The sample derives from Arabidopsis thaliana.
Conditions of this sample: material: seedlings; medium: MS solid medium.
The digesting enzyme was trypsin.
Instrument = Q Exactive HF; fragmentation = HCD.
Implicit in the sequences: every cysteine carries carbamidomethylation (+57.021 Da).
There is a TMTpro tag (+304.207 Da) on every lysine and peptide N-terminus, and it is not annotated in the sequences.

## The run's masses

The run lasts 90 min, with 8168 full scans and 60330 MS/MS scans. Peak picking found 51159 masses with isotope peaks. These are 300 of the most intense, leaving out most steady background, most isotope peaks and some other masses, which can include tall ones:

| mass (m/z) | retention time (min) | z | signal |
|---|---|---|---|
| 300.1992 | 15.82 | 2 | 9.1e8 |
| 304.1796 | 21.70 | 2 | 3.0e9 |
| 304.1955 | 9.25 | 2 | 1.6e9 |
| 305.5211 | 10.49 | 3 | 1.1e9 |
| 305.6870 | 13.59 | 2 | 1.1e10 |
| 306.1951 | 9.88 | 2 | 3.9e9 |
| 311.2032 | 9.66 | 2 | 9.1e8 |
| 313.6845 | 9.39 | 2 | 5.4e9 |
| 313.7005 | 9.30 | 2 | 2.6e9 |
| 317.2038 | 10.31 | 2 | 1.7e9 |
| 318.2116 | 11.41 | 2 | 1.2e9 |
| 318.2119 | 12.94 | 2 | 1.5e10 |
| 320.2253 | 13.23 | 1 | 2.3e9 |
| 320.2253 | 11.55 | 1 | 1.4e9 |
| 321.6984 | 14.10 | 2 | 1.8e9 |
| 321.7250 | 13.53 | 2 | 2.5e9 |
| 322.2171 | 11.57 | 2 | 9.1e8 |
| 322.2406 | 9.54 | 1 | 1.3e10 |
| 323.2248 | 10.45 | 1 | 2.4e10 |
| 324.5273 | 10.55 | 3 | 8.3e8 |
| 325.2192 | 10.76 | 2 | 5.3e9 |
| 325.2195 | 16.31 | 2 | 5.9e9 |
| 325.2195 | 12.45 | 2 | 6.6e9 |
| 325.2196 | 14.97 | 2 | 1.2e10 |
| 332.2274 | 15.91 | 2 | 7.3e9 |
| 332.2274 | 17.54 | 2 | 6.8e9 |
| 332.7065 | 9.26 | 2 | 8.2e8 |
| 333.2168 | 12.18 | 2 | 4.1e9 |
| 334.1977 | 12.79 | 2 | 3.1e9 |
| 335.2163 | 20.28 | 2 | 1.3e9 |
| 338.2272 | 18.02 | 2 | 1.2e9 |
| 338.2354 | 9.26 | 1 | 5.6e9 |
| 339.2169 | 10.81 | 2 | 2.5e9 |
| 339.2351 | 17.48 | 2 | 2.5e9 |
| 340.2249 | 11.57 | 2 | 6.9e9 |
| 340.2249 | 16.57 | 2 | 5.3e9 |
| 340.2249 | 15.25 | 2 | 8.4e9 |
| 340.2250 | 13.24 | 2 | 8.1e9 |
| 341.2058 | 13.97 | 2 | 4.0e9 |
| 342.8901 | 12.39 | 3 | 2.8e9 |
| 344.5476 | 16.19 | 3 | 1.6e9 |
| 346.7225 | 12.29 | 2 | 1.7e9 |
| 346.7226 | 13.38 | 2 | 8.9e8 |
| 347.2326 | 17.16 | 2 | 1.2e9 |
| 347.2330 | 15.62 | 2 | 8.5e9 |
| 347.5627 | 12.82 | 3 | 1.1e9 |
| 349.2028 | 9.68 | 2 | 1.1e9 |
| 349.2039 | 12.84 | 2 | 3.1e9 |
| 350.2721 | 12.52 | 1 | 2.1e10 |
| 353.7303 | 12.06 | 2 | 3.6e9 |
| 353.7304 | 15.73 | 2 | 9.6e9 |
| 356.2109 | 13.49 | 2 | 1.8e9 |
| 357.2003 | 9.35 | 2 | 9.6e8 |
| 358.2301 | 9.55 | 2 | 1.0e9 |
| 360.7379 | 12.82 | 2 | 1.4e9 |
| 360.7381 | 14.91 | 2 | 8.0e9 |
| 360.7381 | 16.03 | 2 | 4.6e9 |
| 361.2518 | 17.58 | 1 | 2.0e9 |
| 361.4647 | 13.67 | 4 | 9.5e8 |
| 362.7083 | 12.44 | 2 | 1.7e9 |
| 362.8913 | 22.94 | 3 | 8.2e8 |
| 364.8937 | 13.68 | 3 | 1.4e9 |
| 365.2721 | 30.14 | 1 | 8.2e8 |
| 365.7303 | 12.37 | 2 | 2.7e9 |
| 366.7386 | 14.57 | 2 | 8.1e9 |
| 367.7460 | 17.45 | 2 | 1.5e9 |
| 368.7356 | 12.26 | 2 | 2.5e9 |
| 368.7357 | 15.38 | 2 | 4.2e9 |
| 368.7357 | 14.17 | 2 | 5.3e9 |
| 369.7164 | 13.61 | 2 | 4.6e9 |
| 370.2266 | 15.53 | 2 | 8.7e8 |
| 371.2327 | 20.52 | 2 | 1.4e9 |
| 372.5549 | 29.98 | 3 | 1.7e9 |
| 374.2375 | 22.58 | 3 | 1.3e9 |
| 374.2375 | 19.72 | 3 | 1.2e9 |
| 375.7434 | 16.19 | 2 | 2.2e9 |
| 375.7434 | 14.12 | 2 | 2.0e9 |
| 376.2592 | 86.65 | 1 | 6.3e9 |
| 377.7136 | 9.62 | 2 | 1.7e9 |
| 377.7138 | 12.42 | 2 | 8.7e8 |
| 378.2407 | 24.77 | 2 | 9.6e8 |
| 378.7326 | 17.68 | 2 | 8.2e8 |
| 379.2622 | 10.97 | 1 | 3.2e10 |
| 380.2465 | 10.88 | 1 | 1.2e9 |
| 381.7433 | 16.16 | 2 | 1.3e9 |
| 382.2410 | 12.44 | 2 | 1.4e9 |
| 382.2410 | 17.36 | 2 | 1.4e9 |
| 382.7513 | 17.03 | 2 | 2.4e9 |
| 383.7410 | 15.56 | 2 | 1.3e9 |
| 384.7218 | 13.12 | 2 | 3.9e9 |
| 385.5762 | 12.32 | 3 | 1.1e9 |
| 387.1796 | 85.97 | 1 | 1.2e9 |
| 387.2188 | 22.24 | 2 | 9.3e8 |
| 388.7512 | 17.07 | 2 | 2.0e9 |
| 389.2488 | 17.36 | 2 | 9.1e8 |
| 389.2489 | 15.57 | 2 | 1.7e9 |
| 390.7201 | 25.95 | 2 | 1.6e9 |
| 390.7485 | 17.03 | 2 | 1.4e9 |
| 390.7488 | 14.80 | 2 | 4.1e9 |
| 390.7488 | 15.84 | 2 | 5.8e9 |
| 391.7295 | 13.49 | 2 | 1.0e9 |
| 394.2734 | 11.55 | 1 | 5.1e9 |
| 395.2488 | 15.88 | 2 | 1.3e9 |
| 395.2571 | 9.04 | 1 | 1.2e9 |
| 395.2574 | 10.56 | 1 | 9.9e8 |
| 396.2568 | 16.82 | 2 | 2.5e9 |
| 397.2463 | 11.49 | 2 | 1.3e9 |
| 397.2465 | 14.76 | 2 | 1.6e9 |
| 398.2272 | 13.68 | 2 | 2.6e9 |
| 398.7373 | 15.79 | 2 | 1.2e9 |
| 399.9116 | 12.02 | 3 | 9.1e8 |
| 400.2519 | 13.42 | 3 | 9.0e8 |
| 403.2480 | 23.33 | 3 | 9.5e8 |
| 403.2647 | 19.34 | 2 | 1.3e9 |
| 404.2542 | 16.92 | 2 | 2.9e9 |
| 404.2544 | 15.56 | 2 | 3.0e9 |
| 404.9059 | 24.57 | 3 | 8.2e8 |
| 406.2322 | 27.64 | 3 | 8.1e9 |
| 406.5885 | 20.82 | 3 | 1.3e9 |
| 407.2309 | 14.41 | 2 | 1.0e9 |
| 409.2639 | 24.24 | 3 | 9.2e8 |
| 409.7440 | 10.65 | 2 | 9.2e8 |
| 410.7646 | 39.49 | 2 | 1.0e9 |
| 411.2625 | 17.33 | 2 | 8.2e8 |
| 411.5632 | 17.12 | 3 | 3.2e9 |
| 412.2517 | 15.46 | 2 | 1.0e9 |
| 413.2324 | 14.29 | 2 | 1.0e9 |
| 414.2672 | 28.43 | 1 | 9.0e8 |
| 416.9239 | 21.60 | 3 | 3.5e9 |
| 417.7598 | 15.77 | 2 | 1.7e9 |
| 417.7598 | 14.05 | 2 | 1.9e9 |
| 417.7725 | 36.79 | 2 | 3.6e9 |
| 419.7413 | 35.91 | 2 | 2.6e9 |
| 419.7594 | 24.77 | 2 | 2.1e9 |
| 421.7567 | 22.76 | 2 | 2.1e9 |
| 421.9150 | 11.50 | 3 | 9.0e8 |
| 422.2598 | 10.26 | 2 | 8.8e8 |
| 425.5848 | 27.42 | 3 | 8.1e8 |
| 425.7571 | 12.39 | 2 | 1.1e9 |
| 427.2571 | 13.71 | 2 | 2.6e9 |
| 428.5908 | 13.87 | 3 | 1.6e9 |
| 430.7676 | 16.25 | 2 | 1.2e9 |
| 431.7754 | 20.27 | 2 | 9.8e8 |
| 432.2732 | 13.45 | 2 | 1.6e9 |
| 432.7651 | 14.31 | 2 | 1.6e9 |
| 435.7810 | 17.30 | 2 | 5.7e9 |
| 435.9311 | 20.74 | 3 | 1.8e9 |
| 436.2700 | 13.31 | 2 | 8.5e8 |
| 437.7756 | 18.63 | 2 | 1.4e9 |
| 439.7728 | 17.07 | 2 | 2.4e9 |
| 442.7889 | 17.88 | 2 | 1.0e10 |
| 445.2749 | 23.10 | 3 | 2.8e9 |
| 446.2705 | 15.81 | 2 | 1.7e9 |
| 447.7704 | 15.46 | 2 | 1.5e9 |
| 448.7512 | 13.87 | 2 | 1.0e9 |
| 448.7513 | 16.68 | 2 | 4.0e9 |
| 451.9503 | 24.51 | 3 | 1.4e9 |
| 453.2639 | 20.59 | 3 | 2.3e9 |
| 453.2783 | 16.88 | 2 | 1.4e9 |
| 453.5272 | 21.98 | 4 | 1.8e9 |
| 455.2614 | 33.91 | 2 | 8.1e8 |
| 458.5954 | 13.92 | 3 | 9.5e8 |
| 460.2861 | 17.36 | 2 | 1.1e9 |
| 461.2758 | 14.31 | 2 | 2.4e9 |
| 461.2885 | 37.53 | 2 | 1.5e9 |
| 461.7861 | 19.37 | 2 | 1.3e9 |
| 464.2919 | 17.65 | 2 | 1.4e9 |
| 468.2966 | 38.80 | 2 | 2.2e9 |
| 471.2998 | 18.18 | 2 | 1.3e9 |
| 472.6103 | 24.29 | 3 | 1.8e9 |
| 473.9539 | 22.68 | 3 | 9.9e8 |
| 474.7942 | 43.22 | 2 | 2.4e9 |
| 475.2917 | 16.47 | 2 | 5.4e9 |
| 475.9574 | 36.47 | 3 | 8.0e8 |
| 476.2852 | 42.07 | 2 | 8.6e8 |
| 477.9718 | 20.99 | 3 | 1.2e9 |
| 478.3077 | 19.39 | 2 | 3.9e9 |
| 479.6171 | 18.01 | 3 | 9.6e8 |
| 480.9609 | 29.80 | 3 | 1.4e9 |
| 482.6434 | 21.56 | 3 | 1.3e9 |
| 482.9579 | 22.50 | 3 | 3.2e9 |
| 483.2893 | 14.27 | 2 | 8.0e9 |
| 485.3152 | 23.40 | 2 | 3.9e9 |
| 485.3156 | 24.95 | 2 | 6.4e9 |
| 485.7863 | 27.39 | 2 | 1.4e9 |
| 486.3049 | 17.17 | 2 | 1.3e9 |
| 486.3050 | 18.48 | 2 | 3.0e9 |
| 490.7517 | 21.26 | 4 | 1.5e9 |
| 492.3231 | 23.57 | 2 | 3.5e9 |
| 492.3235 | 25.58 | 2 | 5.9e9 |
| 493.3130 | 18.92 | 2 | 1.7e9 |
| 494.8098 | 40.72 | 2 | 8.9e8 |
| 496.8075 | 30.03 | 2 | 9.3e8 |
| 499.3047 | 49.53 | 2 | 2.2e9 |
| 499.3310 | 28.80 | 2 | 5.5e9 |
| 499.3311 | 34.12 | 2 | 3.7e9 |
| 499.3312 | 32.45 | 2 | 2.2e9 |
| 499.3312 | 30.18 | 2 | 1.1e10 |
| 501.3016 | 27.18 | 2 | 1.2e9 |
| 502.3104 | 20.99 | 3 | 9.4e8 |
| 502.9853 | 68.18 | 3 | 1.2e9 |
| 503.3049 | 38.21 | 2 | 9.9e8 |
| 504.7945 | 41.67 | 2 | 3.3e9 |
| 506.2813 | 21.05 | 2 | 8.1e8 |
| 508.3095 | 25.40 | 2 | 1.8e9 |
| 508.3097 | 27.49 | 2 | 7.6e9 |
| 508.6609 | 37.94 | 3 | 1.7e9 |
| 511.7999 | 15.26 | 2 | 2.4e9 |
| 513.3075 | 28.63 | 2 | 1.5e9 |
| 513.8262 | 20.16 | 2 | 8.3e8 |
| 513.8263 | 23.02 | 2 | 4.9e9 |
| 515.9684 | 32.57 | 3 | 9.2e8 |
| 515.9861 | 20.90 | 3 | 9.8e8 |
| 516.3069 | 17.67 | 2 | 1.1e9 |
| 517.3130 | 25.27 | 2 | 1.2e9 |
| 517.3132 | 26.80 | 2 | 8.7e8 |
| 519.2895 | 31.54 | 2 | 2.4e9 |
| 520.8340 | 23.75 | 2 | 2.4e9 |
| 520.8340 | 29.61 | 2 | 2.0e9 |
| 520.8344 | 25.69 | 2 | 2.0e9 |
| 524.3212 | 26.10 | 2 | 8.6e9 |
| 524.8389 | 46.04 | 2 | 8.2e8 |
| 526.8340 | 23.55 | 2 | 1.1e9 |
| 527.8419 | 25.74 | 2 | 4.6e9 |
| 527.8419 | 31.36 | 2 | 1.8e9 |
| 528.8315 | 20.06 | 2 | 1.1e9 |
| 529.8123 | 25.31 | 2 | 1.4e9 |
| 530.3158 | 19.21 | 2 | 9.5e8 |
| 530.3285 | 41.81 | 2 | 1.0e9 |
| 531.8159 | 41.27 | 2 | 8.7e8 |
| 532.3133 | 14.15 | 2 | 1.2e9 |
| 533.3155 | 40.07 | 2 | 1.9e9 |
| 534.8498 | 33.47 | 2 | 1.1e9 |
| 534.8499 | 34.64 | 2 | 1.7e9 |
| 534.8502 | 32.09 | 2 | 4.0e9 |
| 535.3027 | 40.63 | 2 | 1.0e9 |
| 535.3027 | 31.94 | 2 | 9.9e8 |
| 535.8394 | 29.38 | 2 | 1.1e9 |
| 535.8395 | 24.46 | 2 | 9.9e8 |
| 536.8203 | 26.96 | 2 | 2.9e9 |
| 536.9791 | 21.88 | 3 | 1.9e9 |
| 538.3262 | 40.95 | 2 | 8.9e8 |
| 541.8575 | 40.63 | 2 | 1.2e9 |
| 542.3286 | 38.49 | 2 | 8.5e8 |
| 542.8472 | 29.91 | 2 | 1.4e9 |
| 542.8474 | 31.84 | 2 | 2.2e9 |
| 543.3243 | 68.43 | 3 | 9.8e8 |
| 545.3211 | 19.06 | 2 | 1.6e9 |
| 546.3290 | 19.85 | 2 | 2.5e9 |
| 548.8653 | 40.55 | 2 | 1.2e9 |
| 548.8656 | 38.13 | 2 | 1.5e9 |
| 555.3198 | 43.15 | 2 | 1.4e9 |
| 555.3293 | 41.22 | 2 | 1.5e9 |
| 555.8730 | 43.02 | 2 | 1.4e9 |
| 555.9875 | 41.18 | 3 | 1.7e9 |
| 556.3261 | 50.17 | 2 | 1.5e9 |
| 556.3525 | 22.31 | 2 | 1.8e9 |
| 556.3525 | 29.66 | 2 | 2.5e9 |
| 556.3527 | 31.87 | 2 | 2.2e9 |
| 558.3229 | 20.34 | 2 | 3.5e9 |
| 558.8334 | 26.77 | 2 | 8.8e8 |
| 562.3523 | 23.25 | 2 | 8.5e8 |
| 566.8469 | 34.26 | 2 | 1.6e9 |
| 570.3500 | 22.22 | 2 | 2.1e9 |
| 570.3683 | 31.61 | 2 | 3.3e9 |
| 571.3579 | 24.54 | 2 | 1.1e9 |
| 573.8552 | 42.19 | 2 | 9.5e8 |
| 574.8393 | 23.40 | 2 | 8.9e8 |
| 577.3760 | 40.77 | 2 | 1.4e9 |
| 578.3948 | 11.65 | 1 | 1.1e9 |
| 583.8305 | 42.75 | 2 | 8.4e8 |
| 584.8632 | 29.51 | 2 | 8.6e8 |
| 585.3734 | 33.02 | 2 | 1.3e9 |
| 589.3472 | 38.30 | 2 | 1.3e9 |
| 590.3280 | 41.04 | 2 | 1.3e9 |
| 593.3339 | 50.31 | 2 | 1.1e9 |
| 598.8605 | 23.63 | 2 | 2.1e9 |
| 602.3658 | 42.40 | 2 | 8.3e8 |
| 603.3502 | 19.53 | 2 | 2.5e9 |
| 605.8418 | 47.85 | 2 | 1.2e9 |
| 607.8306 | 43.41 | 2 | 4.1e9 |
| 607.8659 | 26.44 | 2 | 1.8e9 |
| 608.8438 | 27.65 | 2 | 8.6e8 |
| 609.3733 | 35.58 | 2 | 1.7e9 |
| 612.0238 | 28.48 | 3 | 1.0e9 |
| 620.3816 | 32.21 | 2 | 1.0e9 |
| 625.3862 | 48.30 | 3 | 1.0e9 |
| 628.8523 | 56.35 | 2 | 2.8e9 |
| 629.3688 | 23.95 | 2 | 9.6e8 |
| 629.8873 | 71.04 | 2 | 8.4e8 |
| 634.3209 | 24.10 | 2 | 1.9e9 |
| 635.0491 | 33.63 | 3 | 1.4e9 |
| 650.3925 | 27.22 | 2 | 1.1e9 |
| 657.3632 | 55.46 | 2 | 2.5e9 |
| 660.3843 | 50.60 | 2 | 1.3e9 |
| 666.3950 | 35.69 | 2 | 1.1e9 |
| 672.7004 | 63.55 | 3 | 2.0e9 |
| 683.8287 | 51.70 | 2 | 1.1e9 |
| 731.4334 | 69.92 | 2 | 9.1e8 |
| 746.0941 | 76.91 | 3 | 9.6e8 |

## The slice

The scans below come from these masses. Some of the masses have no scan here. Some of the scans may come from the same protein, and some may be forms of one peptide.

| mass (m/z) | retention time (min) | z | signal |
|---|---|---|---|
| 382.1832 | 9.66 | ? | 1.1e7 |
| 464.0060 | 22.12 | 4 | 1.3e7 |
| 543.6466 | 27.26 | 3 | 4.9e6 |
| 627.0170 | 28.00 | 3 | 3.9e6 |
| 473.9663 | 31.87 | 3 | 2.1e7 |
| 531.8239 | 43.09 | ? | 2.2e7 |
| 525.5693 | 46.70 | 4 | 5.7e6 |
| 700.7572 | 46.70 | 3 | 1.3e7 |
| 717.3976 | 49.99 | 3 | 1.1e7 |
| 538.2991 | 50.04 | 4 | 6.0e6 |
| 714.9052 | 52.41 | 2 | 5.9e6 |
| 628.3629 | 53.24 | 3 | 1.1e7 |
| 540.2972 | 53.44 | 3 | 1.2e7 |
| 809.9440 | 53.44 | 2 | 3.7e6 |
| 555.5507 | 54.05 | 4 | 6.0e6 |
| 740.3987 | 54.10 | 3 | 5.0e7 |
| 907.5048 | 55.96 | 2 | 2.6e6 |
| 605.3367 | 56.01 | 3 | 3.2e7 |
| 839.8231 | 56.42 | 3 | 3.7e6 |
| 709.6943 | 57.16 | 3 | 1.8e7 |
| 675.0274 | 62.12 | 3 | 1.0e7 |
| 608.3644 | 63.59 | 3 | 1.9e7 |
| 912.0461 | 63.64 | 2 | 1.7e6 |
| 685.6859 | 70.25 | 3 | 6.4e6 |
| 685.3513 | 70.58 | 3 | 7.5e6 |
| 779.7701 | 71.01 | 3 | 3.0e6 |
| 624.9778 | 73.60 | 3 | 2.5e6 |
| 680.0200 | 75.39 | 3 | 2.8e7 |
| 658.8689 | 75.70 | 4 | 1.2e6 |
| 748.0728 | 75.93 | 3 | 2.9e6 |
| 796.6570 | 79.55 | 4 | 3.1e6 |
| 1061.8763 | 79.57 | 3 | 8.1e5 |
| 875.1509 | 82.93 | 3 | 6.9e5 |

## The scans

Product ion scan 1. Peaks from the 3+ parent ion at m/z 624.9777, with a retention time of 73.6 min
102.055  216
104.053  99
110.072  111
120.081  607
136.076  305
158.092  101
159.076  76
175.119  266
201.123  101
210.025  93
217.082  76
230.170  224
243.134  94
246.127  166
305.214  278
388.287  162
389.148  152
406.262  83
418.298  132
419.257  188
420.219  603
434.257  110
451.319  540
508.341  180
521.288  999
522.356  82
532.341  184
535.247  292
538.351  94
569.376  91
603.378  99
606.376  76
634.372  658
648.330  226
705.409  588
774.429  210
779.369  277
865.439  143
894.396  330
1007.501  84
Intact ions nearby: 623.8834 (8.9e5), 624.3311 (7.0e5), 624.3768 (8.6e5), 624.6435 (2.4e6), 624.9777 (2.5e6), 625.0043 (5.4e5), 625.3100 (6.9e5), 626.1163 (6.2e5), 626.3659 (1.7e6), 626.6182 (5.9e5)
Matched peaks:
104.053 imm. M
158.092 y1-17
159.076 int TG
175.119 y1
217.082 int DT
305.214 whole tag
389.148 int CLD
406.262 b1
420.219 y4
521.288 b2
535.247 y5
606.376 a3
634.372 b3
648.330 y6
705.409 b4
779.369 y7
865.439 b5
894.396 y8
Proposed sequence: TDIACLDMLDTGSR as its M+1 isotope
ID confidence: 0.99

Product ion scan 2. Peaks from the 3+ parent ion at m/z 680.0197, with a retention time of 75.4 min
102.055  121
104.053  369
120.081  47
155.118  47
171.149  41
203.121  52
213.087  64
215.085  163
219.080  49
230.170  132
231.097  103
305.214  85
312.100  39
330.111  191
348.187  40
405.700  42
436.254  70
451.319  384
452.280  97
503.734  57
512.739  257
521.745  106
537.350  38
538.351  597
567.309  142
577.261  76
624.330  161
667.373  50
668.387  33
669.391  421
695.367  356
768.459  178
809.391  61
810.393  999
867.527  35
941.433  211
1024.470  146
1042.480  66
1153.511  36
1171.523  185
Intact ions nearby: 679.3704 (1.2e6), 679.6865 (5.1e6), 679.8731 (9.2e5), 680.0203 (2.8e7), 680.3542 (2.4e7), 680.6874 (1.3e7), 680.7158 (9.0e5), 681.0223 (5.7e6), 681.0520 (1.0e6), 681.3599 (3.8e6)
Matched peaks:
102.055 imm. E
104.053 imm. M
120.081 imm. F
213.087 int TE-18
219.080 int MS
231.097 int TE
305.214 whole tag
451.319 y1
452.280 b1
538.351 y2
567.309 b2
624.330 b3
667.373 a4
669.391 y3
695.367 b4
768.459 y4
810.393 b5
867.527 y5
941.433 b6
1024.470 b7-18
1042.480 b7
1153.511 b8-18
1171.523 b8
Proposed sequence: FDGADMTEVVMSK
ID confidence: 0.99

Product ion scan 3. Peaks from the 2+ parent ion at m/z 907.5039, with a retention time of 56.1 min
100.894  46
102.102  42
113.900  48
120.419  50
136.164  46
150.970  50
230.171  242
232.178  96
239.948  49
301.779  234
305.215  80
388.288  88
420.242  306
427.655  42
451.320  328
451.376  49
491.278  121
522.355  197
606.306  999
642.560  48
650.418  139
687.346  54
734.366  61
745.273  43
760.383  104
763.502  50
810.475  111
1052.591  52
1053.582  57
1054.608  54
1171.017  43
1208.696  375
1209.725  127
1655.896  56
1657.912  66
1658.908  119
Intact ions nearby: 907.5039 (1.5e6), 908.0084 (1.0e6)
Matched peaks:
305.215 whole tag
420.242 b1
451.320 y1
491.278 b2
522.355 y2
606.306 b3
650.418 y3
760.383 b5
763.502 y4
1054.608 y7
1208.696 y9
Proposed sequence: DADPGFGSLQAK
ID confidence: 0.99

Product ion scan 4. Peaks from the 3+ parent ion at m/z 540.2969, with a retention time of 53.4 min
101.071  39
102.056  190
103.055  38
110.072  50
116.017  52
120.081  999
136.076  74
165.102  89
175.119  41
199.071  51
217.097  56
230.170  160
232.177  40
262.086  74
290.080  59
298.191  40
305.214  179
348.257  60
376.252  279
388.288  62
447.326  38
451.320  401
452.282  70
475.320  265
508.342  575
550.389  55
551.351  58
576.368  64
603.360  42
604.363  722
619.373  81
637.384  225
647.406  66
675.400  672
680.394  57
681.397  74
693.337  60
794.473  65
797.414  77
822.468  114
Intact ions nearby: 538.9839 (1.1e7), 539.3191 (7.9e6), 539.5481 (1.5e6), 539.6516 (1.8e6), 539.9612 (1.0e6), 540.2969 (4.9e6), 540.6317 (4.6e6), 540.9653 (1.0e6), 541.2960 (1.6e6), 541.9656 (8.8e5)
Matched peaks:
102.056 imm. E
120.081 imm. F
262.086 int CE-28
290.080 int CE
305.214 whole tag
348.257 a1
376.252 b1
447.326 a2
451.320 y1
475.320 b2
508.342 y2
576.368 a3
604.363 b3
619.373 y3-18
637.384 y3
647.406 a4
675.400 b4
794.473 a5
797.414 y4
822.468 b5
Proposed sequence: AVEAFCEGK
ID confidence: 0.99

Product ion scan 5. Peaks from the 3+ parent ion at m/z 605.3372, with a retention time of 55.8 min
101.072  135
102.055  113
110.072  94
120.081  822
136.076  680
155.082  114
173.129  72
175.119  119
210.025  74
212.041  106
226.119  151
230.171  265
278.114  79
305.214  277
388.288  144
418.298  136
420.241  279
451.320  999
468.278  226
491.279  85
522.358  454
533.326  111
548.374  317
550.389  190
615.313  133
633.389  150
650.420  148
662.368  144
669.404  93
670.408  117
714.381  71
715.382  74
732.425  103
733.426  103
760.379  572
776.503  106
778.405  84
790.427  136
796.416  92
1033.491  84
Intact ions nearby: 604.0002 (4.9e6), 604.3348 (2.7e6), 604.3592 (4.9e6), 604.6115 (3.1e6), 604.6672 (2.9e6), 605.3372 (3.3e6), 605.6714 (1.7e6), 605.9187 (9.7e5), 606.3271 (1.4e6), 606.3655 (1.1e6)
Same neutral mass as scan 3, at another charge and at about the same time. Recurring here: that scan's b1, b2, b5, y1, y2 and y3.
Matched peaks:
101.072 imm. Q
120.081 imm. F
155.082 int PG
305.214 whole tag
420.241 b1
451.320 y1
491.279 b2
522.358 y2
633.389 y3-17
650.420 y3
662.368 y10^2
760.379 b5
1033.491 b8-18
Proposed sequence: DADPGFGSLQAK
ID confidence: 0.99

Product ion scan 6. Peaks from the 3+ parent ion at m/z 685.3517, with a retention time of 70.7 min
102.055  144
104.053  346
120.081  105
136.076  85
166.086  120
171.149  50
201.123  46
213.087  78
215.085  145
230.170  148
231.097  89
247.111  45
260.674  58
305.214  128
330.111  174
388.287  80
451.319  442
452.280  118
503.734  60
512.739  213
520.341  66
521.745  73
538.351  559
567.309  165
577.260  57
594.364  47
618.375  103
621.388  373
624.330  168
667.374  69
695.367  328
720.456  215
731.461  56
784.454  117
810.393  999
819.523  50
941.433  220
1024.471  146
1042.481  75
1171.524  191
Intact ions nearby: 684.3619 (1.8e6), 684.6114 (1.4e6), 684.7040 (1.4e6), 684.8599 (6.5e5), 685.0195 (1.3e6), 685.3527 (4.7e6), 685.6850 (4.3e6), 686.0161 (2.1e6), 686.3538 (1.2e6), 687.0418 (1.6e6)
Relative to scan 2, the neutral mass is about 16.00 Da heavier. Shared peaks include scan 2's b3, b4, b5, b6, b7, b8, y1 and y2. Shifted by that mass: scan 2's y4 to 784.454.
Matched peaks:
102.055 imm. E
104.053 imm. M
120.081 imm. F
213.087 int TE-18
231.097 int TE
247.111 int VM[Oxidation]
260.674 y2-18^2
305.214 whole tag
451.319 y1
452.280 b1
520.341 y2-18
538.351 y2
567.309 b2
621.388 y3-64
624.330 b3
667.374 y3-18
695.367 b4
720.456 y4-64
784.454 y4
810.393 b5
819.523 y5-64
941.433 b6
1024.471 b7-18
1042.481 b7
1171.524 b8
Proposed sequence: FDGADMTEVVM[Oxidation]SK
ID confidence: 0.99

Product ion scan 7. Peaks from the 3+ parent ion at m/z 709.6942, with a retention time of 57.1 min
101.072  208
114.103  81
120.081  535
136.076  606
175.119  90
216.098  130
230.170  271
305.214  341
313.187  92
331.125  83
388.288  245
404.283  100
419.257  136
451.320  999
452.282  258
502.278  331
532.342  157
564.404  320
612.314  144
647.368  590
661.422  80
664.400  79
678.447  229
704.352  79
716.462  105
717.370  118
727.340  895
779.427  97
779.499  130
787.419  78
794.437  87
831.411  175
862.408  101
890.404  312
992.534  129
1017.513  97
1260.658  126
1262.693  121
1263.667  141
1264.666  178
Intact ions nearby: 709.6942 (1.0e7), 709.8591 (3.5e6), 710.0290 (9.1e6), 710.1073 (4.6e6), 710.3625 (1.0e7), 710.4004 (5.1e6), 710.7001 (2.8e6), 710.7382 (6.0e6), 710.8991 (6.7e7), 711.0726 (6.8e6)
Matched peaks:
101.072 imm. Q
120.081 imm. F
136.076 imm. Y
216.098 int TN
305.214 whole tag
331.125 int TND
451.320 y1
452.282 b1
564.404 y2
612.314 b2
661.422 y3-17
678.447 y3
727.340 b3
779.499 y4
862.408 a4
890.404 b4
Proposed sequence: FCDYTNDQTNLK
ID confidence: 0.99

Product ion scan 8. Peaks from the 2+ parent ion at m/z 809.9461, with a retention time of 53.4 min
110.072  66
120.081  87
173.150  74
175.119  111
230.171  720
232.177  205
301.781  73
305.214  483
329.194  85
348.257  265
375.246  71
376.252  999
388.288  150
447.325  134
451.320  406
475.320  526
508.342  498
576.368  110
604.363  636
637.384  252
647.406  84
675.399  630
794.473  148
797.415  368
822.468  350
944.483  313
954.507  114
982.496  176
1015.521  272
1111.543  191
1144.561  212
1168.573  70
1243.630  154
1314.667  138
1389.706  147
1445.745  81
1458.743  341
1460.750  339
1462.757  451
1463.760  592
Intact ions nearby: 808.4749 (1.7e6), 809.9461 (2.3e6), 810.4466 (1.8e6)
The same neutral mass as scan 4, in a different charge state and at about the same time. The peaks in common include that scan's b2, b3, b4, b5, y1, y2, y3 and y4.
Matched peaks:
120.081 imm. F
305.214 whole tag
348.257 a1
376.252 b1
447.325 a2
451.320 y1
475.320 b2
508.342 y2
576.368 a3
604.363 b3
637.384 y3
647.406 a4
675.399 b4
794.473 a5
797.415 y4
822.468 b5
944.483 y5
954.507 a6
982.496 b6
1015.521 y6
1111.543 b7
1144.561 y7
1168.573 b8
1243.630 y8
Proposed sequence: AVEAFCEGK
ID confidence: 0.99

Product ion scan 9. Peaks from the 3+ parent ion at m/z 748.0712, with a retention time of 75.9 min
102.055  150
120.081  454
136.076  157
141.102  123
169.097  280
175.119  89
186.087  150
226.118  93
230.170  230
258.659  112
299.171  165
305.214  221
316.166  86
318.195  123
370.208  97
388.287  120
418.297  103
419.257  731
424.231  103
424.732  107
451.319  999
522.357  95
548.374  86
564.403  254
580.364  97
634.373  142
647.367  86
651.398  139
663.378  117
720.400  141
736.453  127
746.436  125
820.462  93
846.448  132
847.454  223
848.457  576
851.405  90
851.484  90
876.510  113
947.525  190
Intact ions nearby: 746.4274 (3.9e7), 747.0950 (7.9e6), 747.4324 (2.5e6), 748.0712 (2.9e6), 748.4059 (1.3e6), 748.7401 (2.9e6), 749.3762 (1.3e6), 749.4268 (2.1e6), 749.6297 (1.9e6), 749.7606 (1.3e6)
Matched peaks:
102.055 imm. E
120.081 imm. F
141.102 int PA-28
169.097 int PA
186.087 int GQ
305.214 whole tag
316.166 int PAF
419.257 b1
451.319 y1
564.403 y2
663.378 b3
720.400 b4
736.453 y4
820.462 a5
848.457 b5
851.484 y5
947.525 b6
Proposed sequence: NPFGQVPAFEDGDLK
ID confidence: 0.99

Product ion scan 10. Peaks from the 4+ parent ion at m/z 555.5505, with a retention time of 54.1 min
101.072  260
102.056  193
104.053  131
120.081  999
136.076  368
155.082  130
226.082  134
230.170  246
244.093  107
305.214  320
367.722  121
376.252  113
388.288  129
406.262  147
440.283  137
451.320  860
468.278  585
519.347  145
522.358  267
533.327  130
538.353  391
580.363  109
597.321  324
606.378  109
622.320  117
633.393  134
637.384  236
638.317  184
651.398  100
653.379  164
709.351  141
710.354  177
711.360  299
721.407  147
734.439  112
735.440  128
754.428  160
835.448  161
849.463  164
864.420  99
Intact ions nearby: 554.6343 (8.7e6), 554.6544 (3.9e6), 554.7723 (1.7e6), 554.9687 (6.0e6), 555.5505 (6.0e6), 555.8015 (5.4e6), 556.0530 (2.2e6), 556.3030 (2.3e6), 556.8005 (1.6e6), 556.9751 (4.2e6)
Matched peaks:
101.072 imm. Q
102.056 imm. E
136.076 imm. Y
305.214 whole tag
440.283 a1
451.320 y1
468.278 b1
538.353 y2
597.321 b2
653.379 y3
711.360 b3
754.428 y4
Proposed sequence: YENQGTNLLQTDSK
ID confidence: 0.99

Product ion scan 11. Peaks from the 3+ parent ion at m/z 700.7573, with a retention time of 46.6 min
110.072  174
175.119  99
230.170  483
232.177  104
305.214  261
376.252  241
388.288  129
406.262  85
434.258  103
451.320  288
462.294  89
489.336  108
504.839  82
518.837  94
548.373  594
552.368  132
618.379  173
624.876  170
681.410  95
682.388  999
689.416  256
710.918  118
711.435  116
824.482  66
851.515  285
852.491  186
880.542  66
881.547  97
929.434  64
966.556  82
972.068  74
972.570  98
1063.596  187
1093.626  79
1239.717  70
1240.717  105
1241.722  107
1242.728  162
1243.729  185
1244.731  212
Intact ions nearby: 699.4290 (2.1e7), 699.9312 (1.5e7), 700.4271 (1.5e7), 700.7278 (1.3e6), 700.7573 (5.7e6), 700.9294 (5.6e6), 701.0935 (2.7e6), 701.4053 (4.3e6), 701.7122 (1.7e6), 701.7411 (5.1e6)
Matched peaks:
305.214 whole tag
406.262 a1
434.258 b1
451.320 y1
462.294 b3^2
518.837 b4^2
552.368 y2
624.876 b6^2
681.410 y3
851.515 y5
1063.596 y7
Proposed sequence: EGKLPN[Deamidated]GIETK as its M+1 isotope
ID confidence: 0.90

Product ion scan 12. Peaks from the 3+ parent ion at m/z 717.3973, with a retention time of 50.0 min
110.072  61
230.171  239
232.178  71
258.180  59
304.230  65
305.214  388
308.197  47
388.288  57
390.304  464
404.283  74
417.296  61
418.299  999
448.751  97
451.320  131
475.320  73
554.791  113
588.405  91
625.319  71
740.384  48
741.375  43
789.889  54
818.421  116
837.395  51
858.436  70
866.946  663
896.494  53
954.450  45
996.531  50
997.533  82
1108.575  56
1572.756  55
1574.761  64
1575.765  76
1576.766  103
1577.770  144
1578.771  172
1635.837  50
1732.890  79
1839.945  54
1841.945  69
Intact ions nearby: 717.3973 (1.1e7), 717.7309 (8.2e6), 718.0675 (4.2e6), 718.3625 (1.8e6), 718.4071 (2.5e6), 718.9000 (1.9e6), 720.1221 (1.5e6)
Matched peaks:
305.214 whole tag
308.197 int PPL
390.304 a1
418.299 b1
448.751 y4^2
451.320 y1
554.791 y6^2
625.319 int PPLSTE
818.421 y11^2
858.436 y12-17^2
866.946 y12^2
896.494 y4
1108.575 y6
1635.837 y11
1732.890 y12
Proposed sequence: LPPLSTEPDRCEK
ID confidence: 0.99

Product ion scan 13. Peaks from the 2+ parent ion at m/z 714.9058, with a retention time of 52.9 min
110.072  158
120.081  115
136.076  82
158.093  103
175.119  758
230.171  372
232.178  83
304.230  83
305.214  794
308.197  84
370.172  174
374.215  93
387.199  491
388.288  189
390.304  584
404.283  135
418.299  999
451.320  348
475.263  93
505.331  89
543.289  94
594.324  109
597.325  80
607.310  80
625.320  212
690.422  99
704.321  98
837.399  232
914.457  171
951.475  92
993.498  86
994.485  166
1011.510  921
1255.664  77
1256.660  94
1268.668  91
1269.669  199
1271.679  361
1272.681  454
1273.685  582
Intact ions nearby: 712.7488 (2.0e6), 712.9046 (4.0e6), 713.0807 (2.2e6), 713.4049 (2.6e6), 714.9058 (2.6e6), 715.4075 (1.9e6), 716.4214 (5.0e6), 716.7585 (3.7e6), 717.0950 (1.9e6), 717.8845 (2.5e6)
Compared with scan 12, the neutral mass is about 721.37 Da lighter. The peaks in common include that scan's b1. Shifted by that mass: that scan's y4 to 175.119 (y1 here), y6 to 387.199 (y3 here), y11 to 914.457 (y8 here), y12 to 1011.510 (y9 here).
Matched peaks:
158.093 y1-17
175.119 y1
305.214 whole tag
308.197 int PPL
370.172 y3-17
387.199 y3
390.304 a1
418.299 b1
625.320 int PPLSTE
704.321 y6
914.457 y8
993.498 y9-18
994.485 y9-17
1011.510 y9
Proposed sequence: LPPLSTEPDR
ID confidence: 0.99

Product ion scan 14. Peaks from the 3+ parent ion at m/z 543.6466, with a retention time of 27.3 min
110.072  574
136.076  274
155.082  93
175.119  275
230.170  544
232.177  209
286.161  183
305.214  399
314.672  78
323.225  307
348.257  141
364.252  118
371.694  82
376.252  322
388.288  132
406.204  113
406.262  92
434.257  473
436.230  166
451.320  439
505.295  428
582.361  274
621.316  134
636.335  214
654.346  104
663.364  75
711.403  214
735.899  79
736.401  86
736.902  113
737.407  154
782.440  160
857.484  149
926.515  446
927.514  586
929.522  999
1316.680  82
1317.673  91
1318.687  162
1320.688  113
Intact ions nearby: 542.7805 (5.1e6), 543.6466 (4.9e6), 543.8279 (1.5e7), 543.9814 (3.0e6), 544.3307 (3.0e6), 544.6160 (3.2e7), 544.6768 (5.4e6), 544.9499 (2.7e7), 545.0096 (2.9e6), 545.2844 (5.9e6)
Matched peaks: -
Proposed sequence: unassigned

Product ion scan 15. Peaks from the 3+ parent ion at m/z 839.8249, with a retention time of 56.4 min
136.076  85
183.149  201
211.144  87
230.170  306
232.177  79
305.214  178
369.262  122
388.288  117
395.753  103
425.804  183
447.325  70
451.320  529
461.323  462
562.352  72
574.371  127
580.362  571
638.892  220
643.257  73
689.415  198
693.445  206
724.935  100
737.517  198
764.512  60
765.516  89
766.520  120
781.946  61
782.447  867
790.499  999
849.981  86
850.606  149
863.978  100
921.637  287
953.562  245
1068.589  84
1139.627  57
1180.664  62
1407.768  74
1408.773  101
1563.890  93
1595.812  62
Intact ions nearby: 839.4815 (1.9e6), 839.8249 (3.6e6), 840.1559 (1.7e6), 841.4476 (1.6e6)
Matched peaks:
136.076 imm. Y
183.149 int PI-28
211.144 int PI
305.214 whole tag
369.262 b1^2
395.753 y4^2
425.804 b2^2
451.320 y1
461.323 b3^2
562.352 y2-18
574.371 b5^2
580.362 y2
638.892 b6^2
643.257 int PEETAD
689.415 b7^2
693.445 y3
724.935 b8^2
737.517 b1
782.447 b9^2
790.499 y4
850.606 b2
863.978 b10^2
921.637 b3
953.562 y5
1068.589 y6
1139.627 y7
1563.890 b9
1595.812 y11
Proposed sequence: KLAPEETADYPIEK as its M+1 isotope
ID confidence: 0.99

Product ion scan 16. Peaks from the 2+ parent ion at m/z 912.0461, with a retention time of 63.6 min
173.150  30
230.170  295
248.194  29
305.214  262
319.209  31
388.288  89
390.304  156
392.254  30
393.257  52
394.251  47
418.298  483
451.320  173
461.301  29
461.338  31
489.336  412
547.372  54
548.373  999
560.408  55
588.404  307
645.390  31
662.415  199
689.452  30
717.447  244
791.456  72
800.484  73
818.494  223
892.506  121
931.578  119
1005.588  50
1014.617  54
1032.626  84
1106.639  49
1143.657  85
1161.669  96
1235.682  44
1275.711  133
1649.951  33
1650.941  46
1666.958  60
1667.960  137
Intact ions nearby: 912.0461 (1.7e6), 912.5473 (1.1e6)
Matched peaks:
305.214 whole tag
451.320 y1
548.373 y2
645.390 y3-17
662.415 y3
1143.657 b8-18
1161.669 b8
1275.711 b9
Proposed sequence: DSDIILVTNPK
ID confidence: 0.65
Competing matches: another sequence or form (0.35)

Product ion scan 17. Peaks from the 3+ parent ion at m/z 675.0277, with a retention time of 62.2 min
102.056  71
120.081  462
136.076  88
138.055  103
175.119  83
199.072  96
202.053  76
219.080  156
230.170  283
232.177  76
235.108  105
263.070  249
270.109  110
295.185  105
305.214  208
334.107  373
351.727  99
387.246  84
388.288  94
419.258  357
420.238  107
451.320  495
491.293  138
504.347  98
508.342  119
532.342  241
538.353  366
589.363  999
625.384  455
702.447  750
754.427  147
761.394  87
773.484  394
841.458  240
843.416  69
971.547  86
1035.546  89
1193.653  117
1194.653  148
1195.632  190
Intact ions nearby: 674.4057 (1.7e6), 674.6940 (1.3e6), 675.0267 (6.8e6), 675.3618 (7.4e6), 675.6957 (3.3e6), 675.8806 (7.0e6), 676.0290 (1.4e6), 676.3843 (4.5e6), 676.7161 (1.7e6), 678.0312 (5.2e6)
Matched peaks:
102.056 imm. E
120.081 imm. F
219.080 int AM[Oxidation]
235.108 int FS
263.070 int M[Oxidation]D
305.214 whole tag
334.107 int AM[Oxidation]D
419.258 b1
451.320 y1
504.347 a2
532.342 b2
538.353 y2
589.363 b3
625.384 y3
702.447 b4
754.427 y4
773.484 b5
841.458 y5
971.547 b7-64
1035.546 b7
Proposed sequence: NIGIAM[Oxidation]DFSESSK
ID confidence: 0.99

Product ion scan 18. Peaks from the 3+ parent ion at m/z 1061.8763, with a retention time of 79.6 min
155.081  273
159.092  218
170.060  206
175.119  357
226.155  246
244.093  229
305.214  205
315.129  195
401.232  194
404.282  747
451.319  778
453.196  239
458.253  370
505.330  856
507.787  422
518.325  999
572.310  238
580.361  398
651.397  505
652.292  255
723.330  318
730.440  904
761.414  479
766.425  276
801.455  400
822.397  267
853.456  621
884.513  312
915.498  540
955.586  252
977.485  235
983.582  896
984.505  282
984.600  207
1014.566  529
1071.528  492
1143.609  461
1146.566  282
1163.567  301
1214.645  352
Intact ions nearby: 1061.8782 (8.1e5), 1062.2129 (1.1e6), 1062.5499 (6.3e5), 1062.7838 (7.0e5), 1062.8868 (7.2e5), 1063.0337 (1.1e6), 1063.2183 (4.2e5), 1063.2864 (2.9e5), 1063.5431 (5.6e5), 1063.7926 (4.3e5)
Matched peaks:
159.092 imm. W
244.093 int NE
305.214 whole tag
315.129 int NEA
404.282 b1
451.319 y1
518.325 b2
580.361 y2
651.397 y3
766.425 y4
801.455 b4
853.456 y5
915.498 b5
984.505 y6
1014.566 b6
1071.528 y7
1143.609 b7
1214.645 b8
Proposed sequence: VNPWNVEATGEALNEALSMSDAEK
ID confidence: 0.99

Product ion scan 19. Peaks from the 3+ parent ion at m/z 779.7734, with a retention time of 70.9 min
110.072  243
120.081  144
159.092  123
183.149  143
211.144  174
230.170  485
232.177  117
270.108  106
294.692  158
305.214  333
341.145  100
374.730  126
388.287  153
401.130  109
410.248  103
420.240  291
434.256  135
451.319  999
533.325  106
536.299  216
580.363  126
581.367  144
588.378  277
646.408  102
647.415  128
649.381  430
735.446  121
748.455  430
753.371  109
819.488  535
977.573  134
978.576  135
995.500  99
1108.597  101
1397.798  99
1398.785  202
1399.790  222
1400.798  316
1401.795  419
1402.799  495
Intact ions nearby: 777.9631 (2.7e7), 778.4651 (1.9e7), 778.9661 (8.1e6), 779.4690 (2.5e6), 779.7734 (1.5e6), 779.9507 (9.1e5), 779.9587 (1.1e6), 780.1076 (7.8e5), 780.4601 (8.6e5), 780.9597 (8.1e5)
Matched peaks:
110.072 imm. H
120.081 imm. F
294.692 y2^2
305.214 whole tag
451.319 y1
536.299 b3
588.378 y2
649.381 b4
735.446 y3
748.455 b5
819.488 b6
Proposed sequence: SGSIVAPLVTEEDFHK
ID confidence: 0.90

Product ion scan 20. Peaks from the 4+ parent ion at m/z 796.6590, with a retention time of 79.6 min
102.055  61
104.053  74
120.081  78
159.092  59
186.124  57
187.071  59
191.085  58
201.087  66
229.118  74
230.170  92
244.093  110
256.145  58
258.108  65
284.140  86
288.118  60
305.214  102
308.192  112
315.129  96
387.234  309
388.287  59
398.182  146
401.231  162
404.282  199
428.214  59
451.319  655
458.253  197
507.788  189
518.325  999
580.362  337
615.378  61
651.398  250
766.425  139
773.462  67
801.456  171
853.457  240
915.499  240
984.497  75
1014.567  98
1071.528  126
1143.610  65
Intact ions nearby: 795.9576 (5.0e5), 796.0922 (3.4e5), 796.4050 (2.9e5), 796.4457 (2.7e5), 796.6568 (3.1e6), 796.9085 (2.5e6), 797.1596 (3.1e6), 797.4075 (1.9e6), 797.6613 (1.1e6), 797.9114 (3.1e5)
The same neutral mass as scan 18, at another charge and at about the same time. Shared peaks include that scan's b7, y1, y2, y3, y4, y5, y6 and y7.
Matched peaks:
102.055 imm. E
104.053 imm. M
159.092 imm. W
187.071 int GE
201.087 int EA
229.118 int VE
244.093 int NE
256.145 int PW-28
258.108 int GEA
284.140 int PW
288.118 int TGE
305.214 whole tag
315.129 int NEA
398.182 int NPW
404.282 b1
428.214 int EALN
451.319 y1
518.325 b2
580.362 y2
615.378 b3
651.398 y3
766.425 y4
773.462 a4
801.456 b4
853.457 y5
915.499 b5
984.497 y6
1014.567 b6
1071.528 y7
1143.610 b7
Proposed sequence: VNPWNVEATGEALNEALSMSDAEK
ID confidence: 0.99

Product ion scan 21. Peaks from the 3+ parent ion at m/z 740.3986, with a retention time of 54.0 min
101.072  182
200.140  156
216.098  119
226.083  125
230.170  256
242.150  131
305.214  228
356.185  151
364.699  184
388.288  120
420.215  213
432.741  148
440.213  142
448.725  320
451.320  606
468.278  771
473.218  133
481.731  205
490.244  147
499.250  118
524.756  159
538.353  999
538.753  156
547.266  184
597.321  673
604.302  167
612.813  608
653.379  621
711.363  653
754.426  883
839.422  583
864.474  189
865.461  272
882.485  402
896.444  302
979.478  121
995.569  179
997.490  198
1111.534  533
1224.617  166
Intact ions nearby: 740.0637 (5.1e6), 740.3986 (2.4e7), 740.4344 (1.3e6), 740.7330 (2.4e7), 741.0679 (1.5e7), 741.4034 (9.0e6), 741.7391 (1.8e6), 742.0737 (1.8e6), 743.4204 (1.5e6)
The same neutral mass as scan 10, at another charge and at about the same time. The peaks in common include that scan's b1, b2, b3, y1, y2, y3 and y4.
Matched peaks:
101.072 imm. Q
216.098 int TN
242.150 int LQ
305.214 whole tag
432.741 y5-18^2
451.320 y1
468.278 b1
538.353 y2
597.321 b2
653.379 y3
711.363 b3
754.426 y4
839.422 b4
864.474 y5-18
865.461 y5-17
882.485 y5
896.444 b5
979.478 b6-18
995.569 y6
997.490 b6
1111.534 b7
1224.617 b8
Proposed sequence: YENQGTNLLQTDSK
ID confidence: 0.99

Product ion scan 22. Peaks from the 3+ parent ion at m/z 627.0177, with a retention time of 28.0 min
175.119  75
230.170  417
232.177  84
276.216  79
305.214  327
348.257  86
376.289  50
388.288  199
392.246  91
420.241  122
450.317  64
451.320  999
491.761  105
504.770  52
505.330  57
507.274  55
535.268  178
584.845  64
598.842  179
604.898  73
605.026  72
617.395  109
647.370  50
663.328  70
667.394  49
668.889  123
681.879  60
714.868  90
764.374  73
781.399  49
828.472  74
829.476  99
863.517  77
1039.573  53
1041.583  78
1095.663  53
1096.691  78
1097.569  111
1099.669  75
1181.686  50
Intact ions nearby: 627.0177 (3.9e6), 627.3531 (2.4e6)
Matched peaks: -
Proposed sequence: no reliable match

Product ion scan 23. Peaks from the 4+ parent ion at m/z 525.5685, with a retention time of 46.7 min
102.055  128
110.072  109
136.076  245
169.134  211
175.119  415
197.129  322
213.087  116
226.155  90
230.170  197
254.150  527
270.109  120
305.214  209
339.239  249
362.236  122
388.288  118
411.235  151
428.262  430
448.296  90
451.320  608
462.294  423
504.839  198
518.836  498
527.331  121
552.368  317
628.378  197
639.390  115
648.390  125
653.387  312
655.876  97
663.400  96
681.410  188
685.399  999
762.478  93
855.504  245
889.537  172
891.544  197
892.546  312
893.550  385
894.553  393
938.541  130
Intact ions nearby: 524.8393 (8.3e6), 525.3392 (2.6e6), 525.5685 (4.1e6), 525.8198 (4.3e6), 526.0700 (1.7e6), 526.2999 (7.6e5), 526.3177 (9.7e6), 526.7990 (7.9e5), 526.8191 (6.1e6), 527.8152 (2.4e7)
Matched peaks:
102.055 imm. E
270.109 int PN[Deamidated]G
305.214 whole tag
451.320 y1
462.294 b3^2
518.836 b4^2
552.368 y2
653.387 b7^2
663.400 y3-18
681.410 y3
Proposed sequence: EGKLPN[Deamidated]GIETK
ID confidence: 0.95

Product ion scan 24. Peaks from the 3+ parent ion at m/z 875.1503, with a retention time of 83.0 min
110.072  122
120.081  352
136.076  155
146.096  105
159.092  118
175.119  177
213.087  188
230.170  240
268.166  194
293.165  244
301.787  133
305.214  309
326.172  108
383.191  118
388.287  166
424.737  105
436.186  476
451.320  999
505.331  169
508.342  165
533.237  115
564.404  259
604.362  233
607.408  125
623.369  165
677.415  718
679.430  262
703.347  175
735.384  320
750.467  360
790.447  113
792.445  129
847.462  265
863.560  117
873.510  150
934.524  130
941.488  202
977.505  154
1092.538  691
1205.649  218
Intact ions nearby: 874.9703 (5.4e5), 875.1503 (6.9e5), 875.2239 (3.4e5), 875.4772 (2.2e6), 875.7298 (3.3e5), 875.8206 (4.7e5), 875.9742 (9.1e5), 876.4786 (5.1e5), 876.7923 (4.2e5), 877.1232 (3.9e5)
Matched peaks:
305.214 whole tag
451.320 y1
505.331 b2
564.404 y2
679.430 y3
735.384 b4
750.467 y4
863.560 y5
977.505 b6
1092.538 b7
Proposed sequence: SLDDLEDIIGGAGEAIADLK
ID confidence: 0.90

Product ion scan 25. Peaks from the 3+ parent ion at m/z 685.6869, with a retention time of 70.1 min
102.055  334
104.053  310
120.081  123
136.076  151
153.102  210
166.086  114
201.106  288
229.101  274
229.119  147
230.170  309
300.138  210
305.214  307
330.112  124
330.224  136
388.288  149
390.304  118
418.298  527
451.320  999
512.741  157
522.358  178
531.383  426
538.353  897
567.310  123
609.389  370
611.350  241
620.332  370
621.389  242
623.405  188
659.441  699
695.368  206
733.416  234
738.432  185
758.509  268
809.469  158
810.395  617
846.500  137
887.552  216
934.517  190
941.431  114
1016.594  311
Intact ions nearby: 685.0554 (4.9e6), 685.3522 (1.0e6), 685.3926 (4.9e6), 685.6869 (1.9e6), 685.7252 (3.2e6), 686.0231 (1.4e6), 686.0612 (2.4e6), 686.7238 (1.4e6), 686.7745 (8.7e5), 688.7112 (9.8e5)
Matched peaks:
102.055 imm. E
104.053 imm. M
120.081 imm. F
305.214 whole tag
451.320 y1
538.353 y2
567.310 b2
621.389 y3-64
695.368 b4
810.395 b5
941.431 b6
Proposed sequence: FDGADMTEVVM[Oxidation]SK as its M+1 isotope
ID confidence: 0.95

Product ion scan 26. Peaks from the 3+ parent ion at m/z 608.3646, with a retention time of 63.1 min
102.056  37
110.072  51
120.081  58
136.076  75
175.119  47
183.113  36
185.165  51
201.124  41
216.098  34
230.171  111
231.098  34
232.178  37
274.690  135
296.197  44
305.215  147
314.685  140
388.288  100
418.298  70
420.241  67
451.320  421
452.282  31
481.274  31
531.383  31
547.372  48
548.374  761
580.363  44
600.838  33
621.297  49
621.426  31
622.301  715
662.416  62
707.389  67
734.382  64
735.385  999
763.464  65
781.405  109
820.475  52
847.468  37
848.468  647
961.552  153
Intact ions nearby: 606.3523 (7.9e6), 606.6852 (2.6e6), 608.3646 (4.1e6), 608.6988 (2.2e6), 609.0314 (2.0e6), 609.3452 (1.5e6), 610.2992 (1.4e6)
Matched peaks:
183.113 int VT-18
201.124 int VT
216.098 int TN
274.690 y2^2
305.215 whole tag
420.241 b1
451.320 y1
548.374 y2
622.301 b3
662.416 y3
707.389 a4
735.385 b4
763.464 y4
820.475 a5
848.468 b5
961.552 b6
Proposed sequence: DSDIILVTNPK
ID confidence: 0.99

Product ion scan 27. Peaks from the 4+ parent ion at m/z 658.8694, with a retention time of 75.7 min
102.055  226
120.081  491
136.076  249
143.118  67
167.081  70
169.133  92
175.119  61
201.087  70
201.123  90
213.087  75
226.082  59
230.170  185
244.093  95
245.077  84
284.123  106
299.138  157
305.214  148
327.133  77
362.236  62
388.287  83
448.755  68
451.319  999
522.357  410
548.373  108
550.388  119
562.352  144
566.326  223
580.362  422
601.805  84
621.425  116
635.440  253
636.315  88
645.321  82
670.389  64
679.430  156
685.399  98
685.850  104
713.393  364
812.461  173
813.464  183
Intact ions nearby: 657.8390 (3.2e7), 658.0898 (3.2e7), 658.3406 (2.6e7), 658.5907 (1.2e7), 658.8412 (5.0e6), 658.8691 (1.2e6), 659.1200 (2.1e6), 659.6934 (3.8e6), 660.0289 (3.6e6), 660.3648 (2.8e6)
Matched peaks:
102.055 imm. E
305.214 whole tag
451.319 y1
550.388 y2
601.805 b7^2
621.425 y3
636.315 b8-18^2
645.321 b8^2
685.850 b9-18^2
Proposed sequence: EM[Oxidation]LEHLESVLANEPVAVK
ID confidence: 0.90
Likely also present: GFGFVTM[Oxidation]SSVDEAETAVEK [z=4] - b3 566.326, y2 580.362, y3 679.430, b4 713.393, b5 812.461

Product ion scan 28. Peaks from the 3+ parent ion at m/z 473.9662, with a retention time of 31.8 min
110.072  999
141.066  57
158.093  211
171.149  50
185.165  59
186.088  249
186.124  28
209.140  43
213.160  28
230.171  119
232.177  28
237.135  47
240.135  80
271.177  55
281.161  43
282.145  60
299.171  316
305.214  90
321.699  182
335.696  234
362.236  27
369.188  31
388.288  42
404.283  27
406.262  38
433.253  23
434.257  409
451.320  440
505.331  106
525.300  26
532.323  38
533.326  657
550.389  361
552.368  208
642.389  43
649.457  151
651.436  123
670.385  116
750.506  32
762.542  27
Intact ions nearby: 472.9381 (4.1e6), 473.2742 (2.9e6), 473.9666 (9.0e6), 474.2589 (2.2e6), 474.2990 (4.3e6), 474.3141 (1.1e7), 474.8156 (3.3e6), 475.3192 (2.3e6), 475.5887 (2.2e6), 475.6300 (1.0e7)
Matched peaks:
110.072 imm. H
209.140 int VH-28
237.135 int VH
305.214 whole tag
335.696 b3^2
406.262 a1
434.257 b1
451.320 y1
505.331 a2
533.326 b2
552.368 y2
642.389 a3
651.436 y3
670.385 b3
750.506 y4
Proposed sequence: EVHVVTK
ID confidence: 0.99

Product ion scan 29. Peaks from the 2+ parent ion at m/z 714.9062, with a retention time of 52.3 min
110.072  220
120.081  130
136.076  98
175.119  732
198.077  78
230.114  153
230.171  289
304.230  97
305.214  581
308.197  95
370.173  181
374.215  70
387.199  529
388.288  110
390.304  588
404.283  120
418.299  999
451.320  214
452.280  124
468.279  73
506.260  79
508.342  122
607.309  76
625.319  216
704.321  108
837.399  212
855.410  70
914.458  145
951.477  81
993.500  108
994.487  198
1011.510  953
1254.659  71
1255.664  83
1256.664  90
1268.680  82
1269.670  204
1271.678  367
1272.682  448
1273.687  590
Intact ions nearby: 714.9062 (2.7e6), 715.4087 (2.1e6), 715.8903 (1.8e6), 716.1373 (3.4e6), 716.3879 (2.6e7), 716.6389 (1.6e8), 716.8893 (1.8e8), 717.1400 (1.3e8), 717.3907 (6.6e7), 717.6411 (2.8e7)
Same precursor as scan 13. Recurring here: that scan's b1, y1, y3, y6, y8 and y9.
Matched peaks:
175.119 y1
305.214 whole tag
308.197 int PPL
370.173 y3-17
387.199 y3
390.304 a1
418.299 b1
506.260 y9^2
625.319 int PPLSTE
704.321 y6
914.458 y8
993.500 y9-18
994.487 y9-17
1011.510 y9
Proposed sequence: LPPLSTEPDR
ID confidence: 0.99

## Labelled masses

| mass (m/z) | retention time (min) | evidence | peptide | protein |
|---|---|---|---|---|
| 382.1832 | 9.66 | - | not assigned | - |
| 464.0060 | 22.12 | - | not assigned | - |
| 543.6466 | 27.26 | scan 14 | not assigned | - |
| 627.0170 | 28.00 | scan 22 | not assigned | - |
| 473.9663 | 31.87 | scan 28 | EVHVVTK | hypothetical protein (A0A384LEC5) |
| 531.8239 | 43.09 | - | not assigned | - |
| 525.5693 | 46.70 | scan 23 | EGKLPN[Deamidated]GIETK | SOT12 |
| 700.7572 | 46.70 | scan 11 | EGKLPN[Deamidated]GIETK as its M+1 isotope | SOT12 |
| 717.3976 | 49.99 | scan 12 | LPPLSTEPDRCEK | TL17 |
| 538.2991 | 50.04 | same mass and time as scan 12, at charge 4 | LPPLSTEPDRCEK | TL17 |
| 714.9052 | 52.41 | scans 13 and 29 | LPPLSTEPDR | TL17 |
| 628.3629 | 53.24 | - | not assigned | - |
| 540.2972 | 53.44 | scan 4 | AVEAFCEGK | SOT12 |
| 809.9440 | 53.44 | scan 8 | AVEAFCEGK | SOT12 |
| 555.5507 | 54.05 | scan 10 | YENQGTNLLQTDSK | GSTF2 |
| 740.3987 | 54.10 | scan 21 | YENQGTNLLQTDSK | GSTF2 |
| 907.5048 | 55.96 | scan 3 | DADPGFGSLQAK | TPS7 |
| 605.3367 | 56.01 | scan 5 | DADPGFGSLQAK | TPS7 |
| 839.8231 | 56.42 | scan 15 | KLAPEETADYPIEK as its M+1 isotope | SOT12 |
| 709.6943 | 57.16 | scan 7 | FCDYTNDQTNLK | TL17 |
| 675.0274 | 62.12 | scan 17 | NIGIAM[Oxidation]DFSESSK | hypothetical protein (A0A384LEC5) |
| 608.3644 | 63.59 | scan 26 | DSDIILVTNPK | SOT12 |
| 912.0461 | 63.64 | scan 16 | DSDIILVTNPK (uncertain) | SOT12, if the peptide is right |
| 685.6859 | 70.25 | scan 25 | FDGADMTEVVM[Oxidation]SK as its M+1 isotope | TL17 |
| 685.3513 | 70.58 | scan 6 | FDGADMTEVVM[Oxidation]SK | TL17 |
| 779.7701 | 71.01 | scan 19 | SGSIVAPLVTEEDFHK | At3g46100 |
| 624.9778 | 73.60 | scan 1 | TDIACLDMLDTGSR as its M+1 isotope | hypothetical protein (A0A384LEC5) |
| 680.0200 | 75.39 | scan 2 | FDGADMTEVVMSK | TL17 |
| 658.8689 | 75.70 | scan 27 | EM[Oxidation]LEHLESVLANEPVAVK | TPS7 |
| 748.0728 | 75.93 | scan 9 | NPFGQVPAFEDGDLK | GSTF2 (or a close relative) |
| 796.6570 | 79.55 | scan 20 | VNPWNVEATGEALNEALSMSDAEK | TPS7 |
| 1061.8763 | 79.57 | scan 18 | VNPWNVEATGEALNEALSMSDAEK | TPS7 |
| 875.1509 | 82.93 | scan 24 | SLDDLEDIIGGAGEAIADLK | At3g46100 |

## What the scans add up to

- Scans 1, 17 and 28: 3 peptides of hypothetical protein (AXX17_At3g48390, A0A384LEC5). These scans cover residues 6-18, 79-92 and 95-101 of its 160 residues.
- Scans 2, 6, 7, 12, 13, 25 and 29: 4 peptides of Thylakoid lumenal 17.4 kDa protein, chloroplastic (TL17, P81760). These scans cover residues 82-94, 116-127 and 141-153 of its 236 residues.
- Scans 3, 5, 18, 20 and 27: 3 peptides of Probable alpha,alpha-trehalose-phosphate synthase [UDP-forming] 7 (TPS7, Q9LMI0). These scans cover residues 488-511 and 708-737 of its 851 residues.
- Scans 4, 8, 11, 15, 23 and 26: 4 peptides of Cytosolic sulfotransferase 12 (SOT12, P52839). These scans cover residues 65-75, 177-199 and 276-286 of its 326 residues. Scan 16 may belong here too.
- Scans 9, 10 and 21: 2 peptides of Glutathione S-transferase F2 (GSTF2, P46422). These scans cover residues 50-64 and 79-92 of its 212 residues. 1 of the peptides could also come from a close relative.
- Scans 19 and 24: 2 peptides of Histidine--tRNA ligase, chloroplastic/mitochondrial (At3g46100, O82413). These scans cover residues 50-65 and 290-309 of its 486 residues.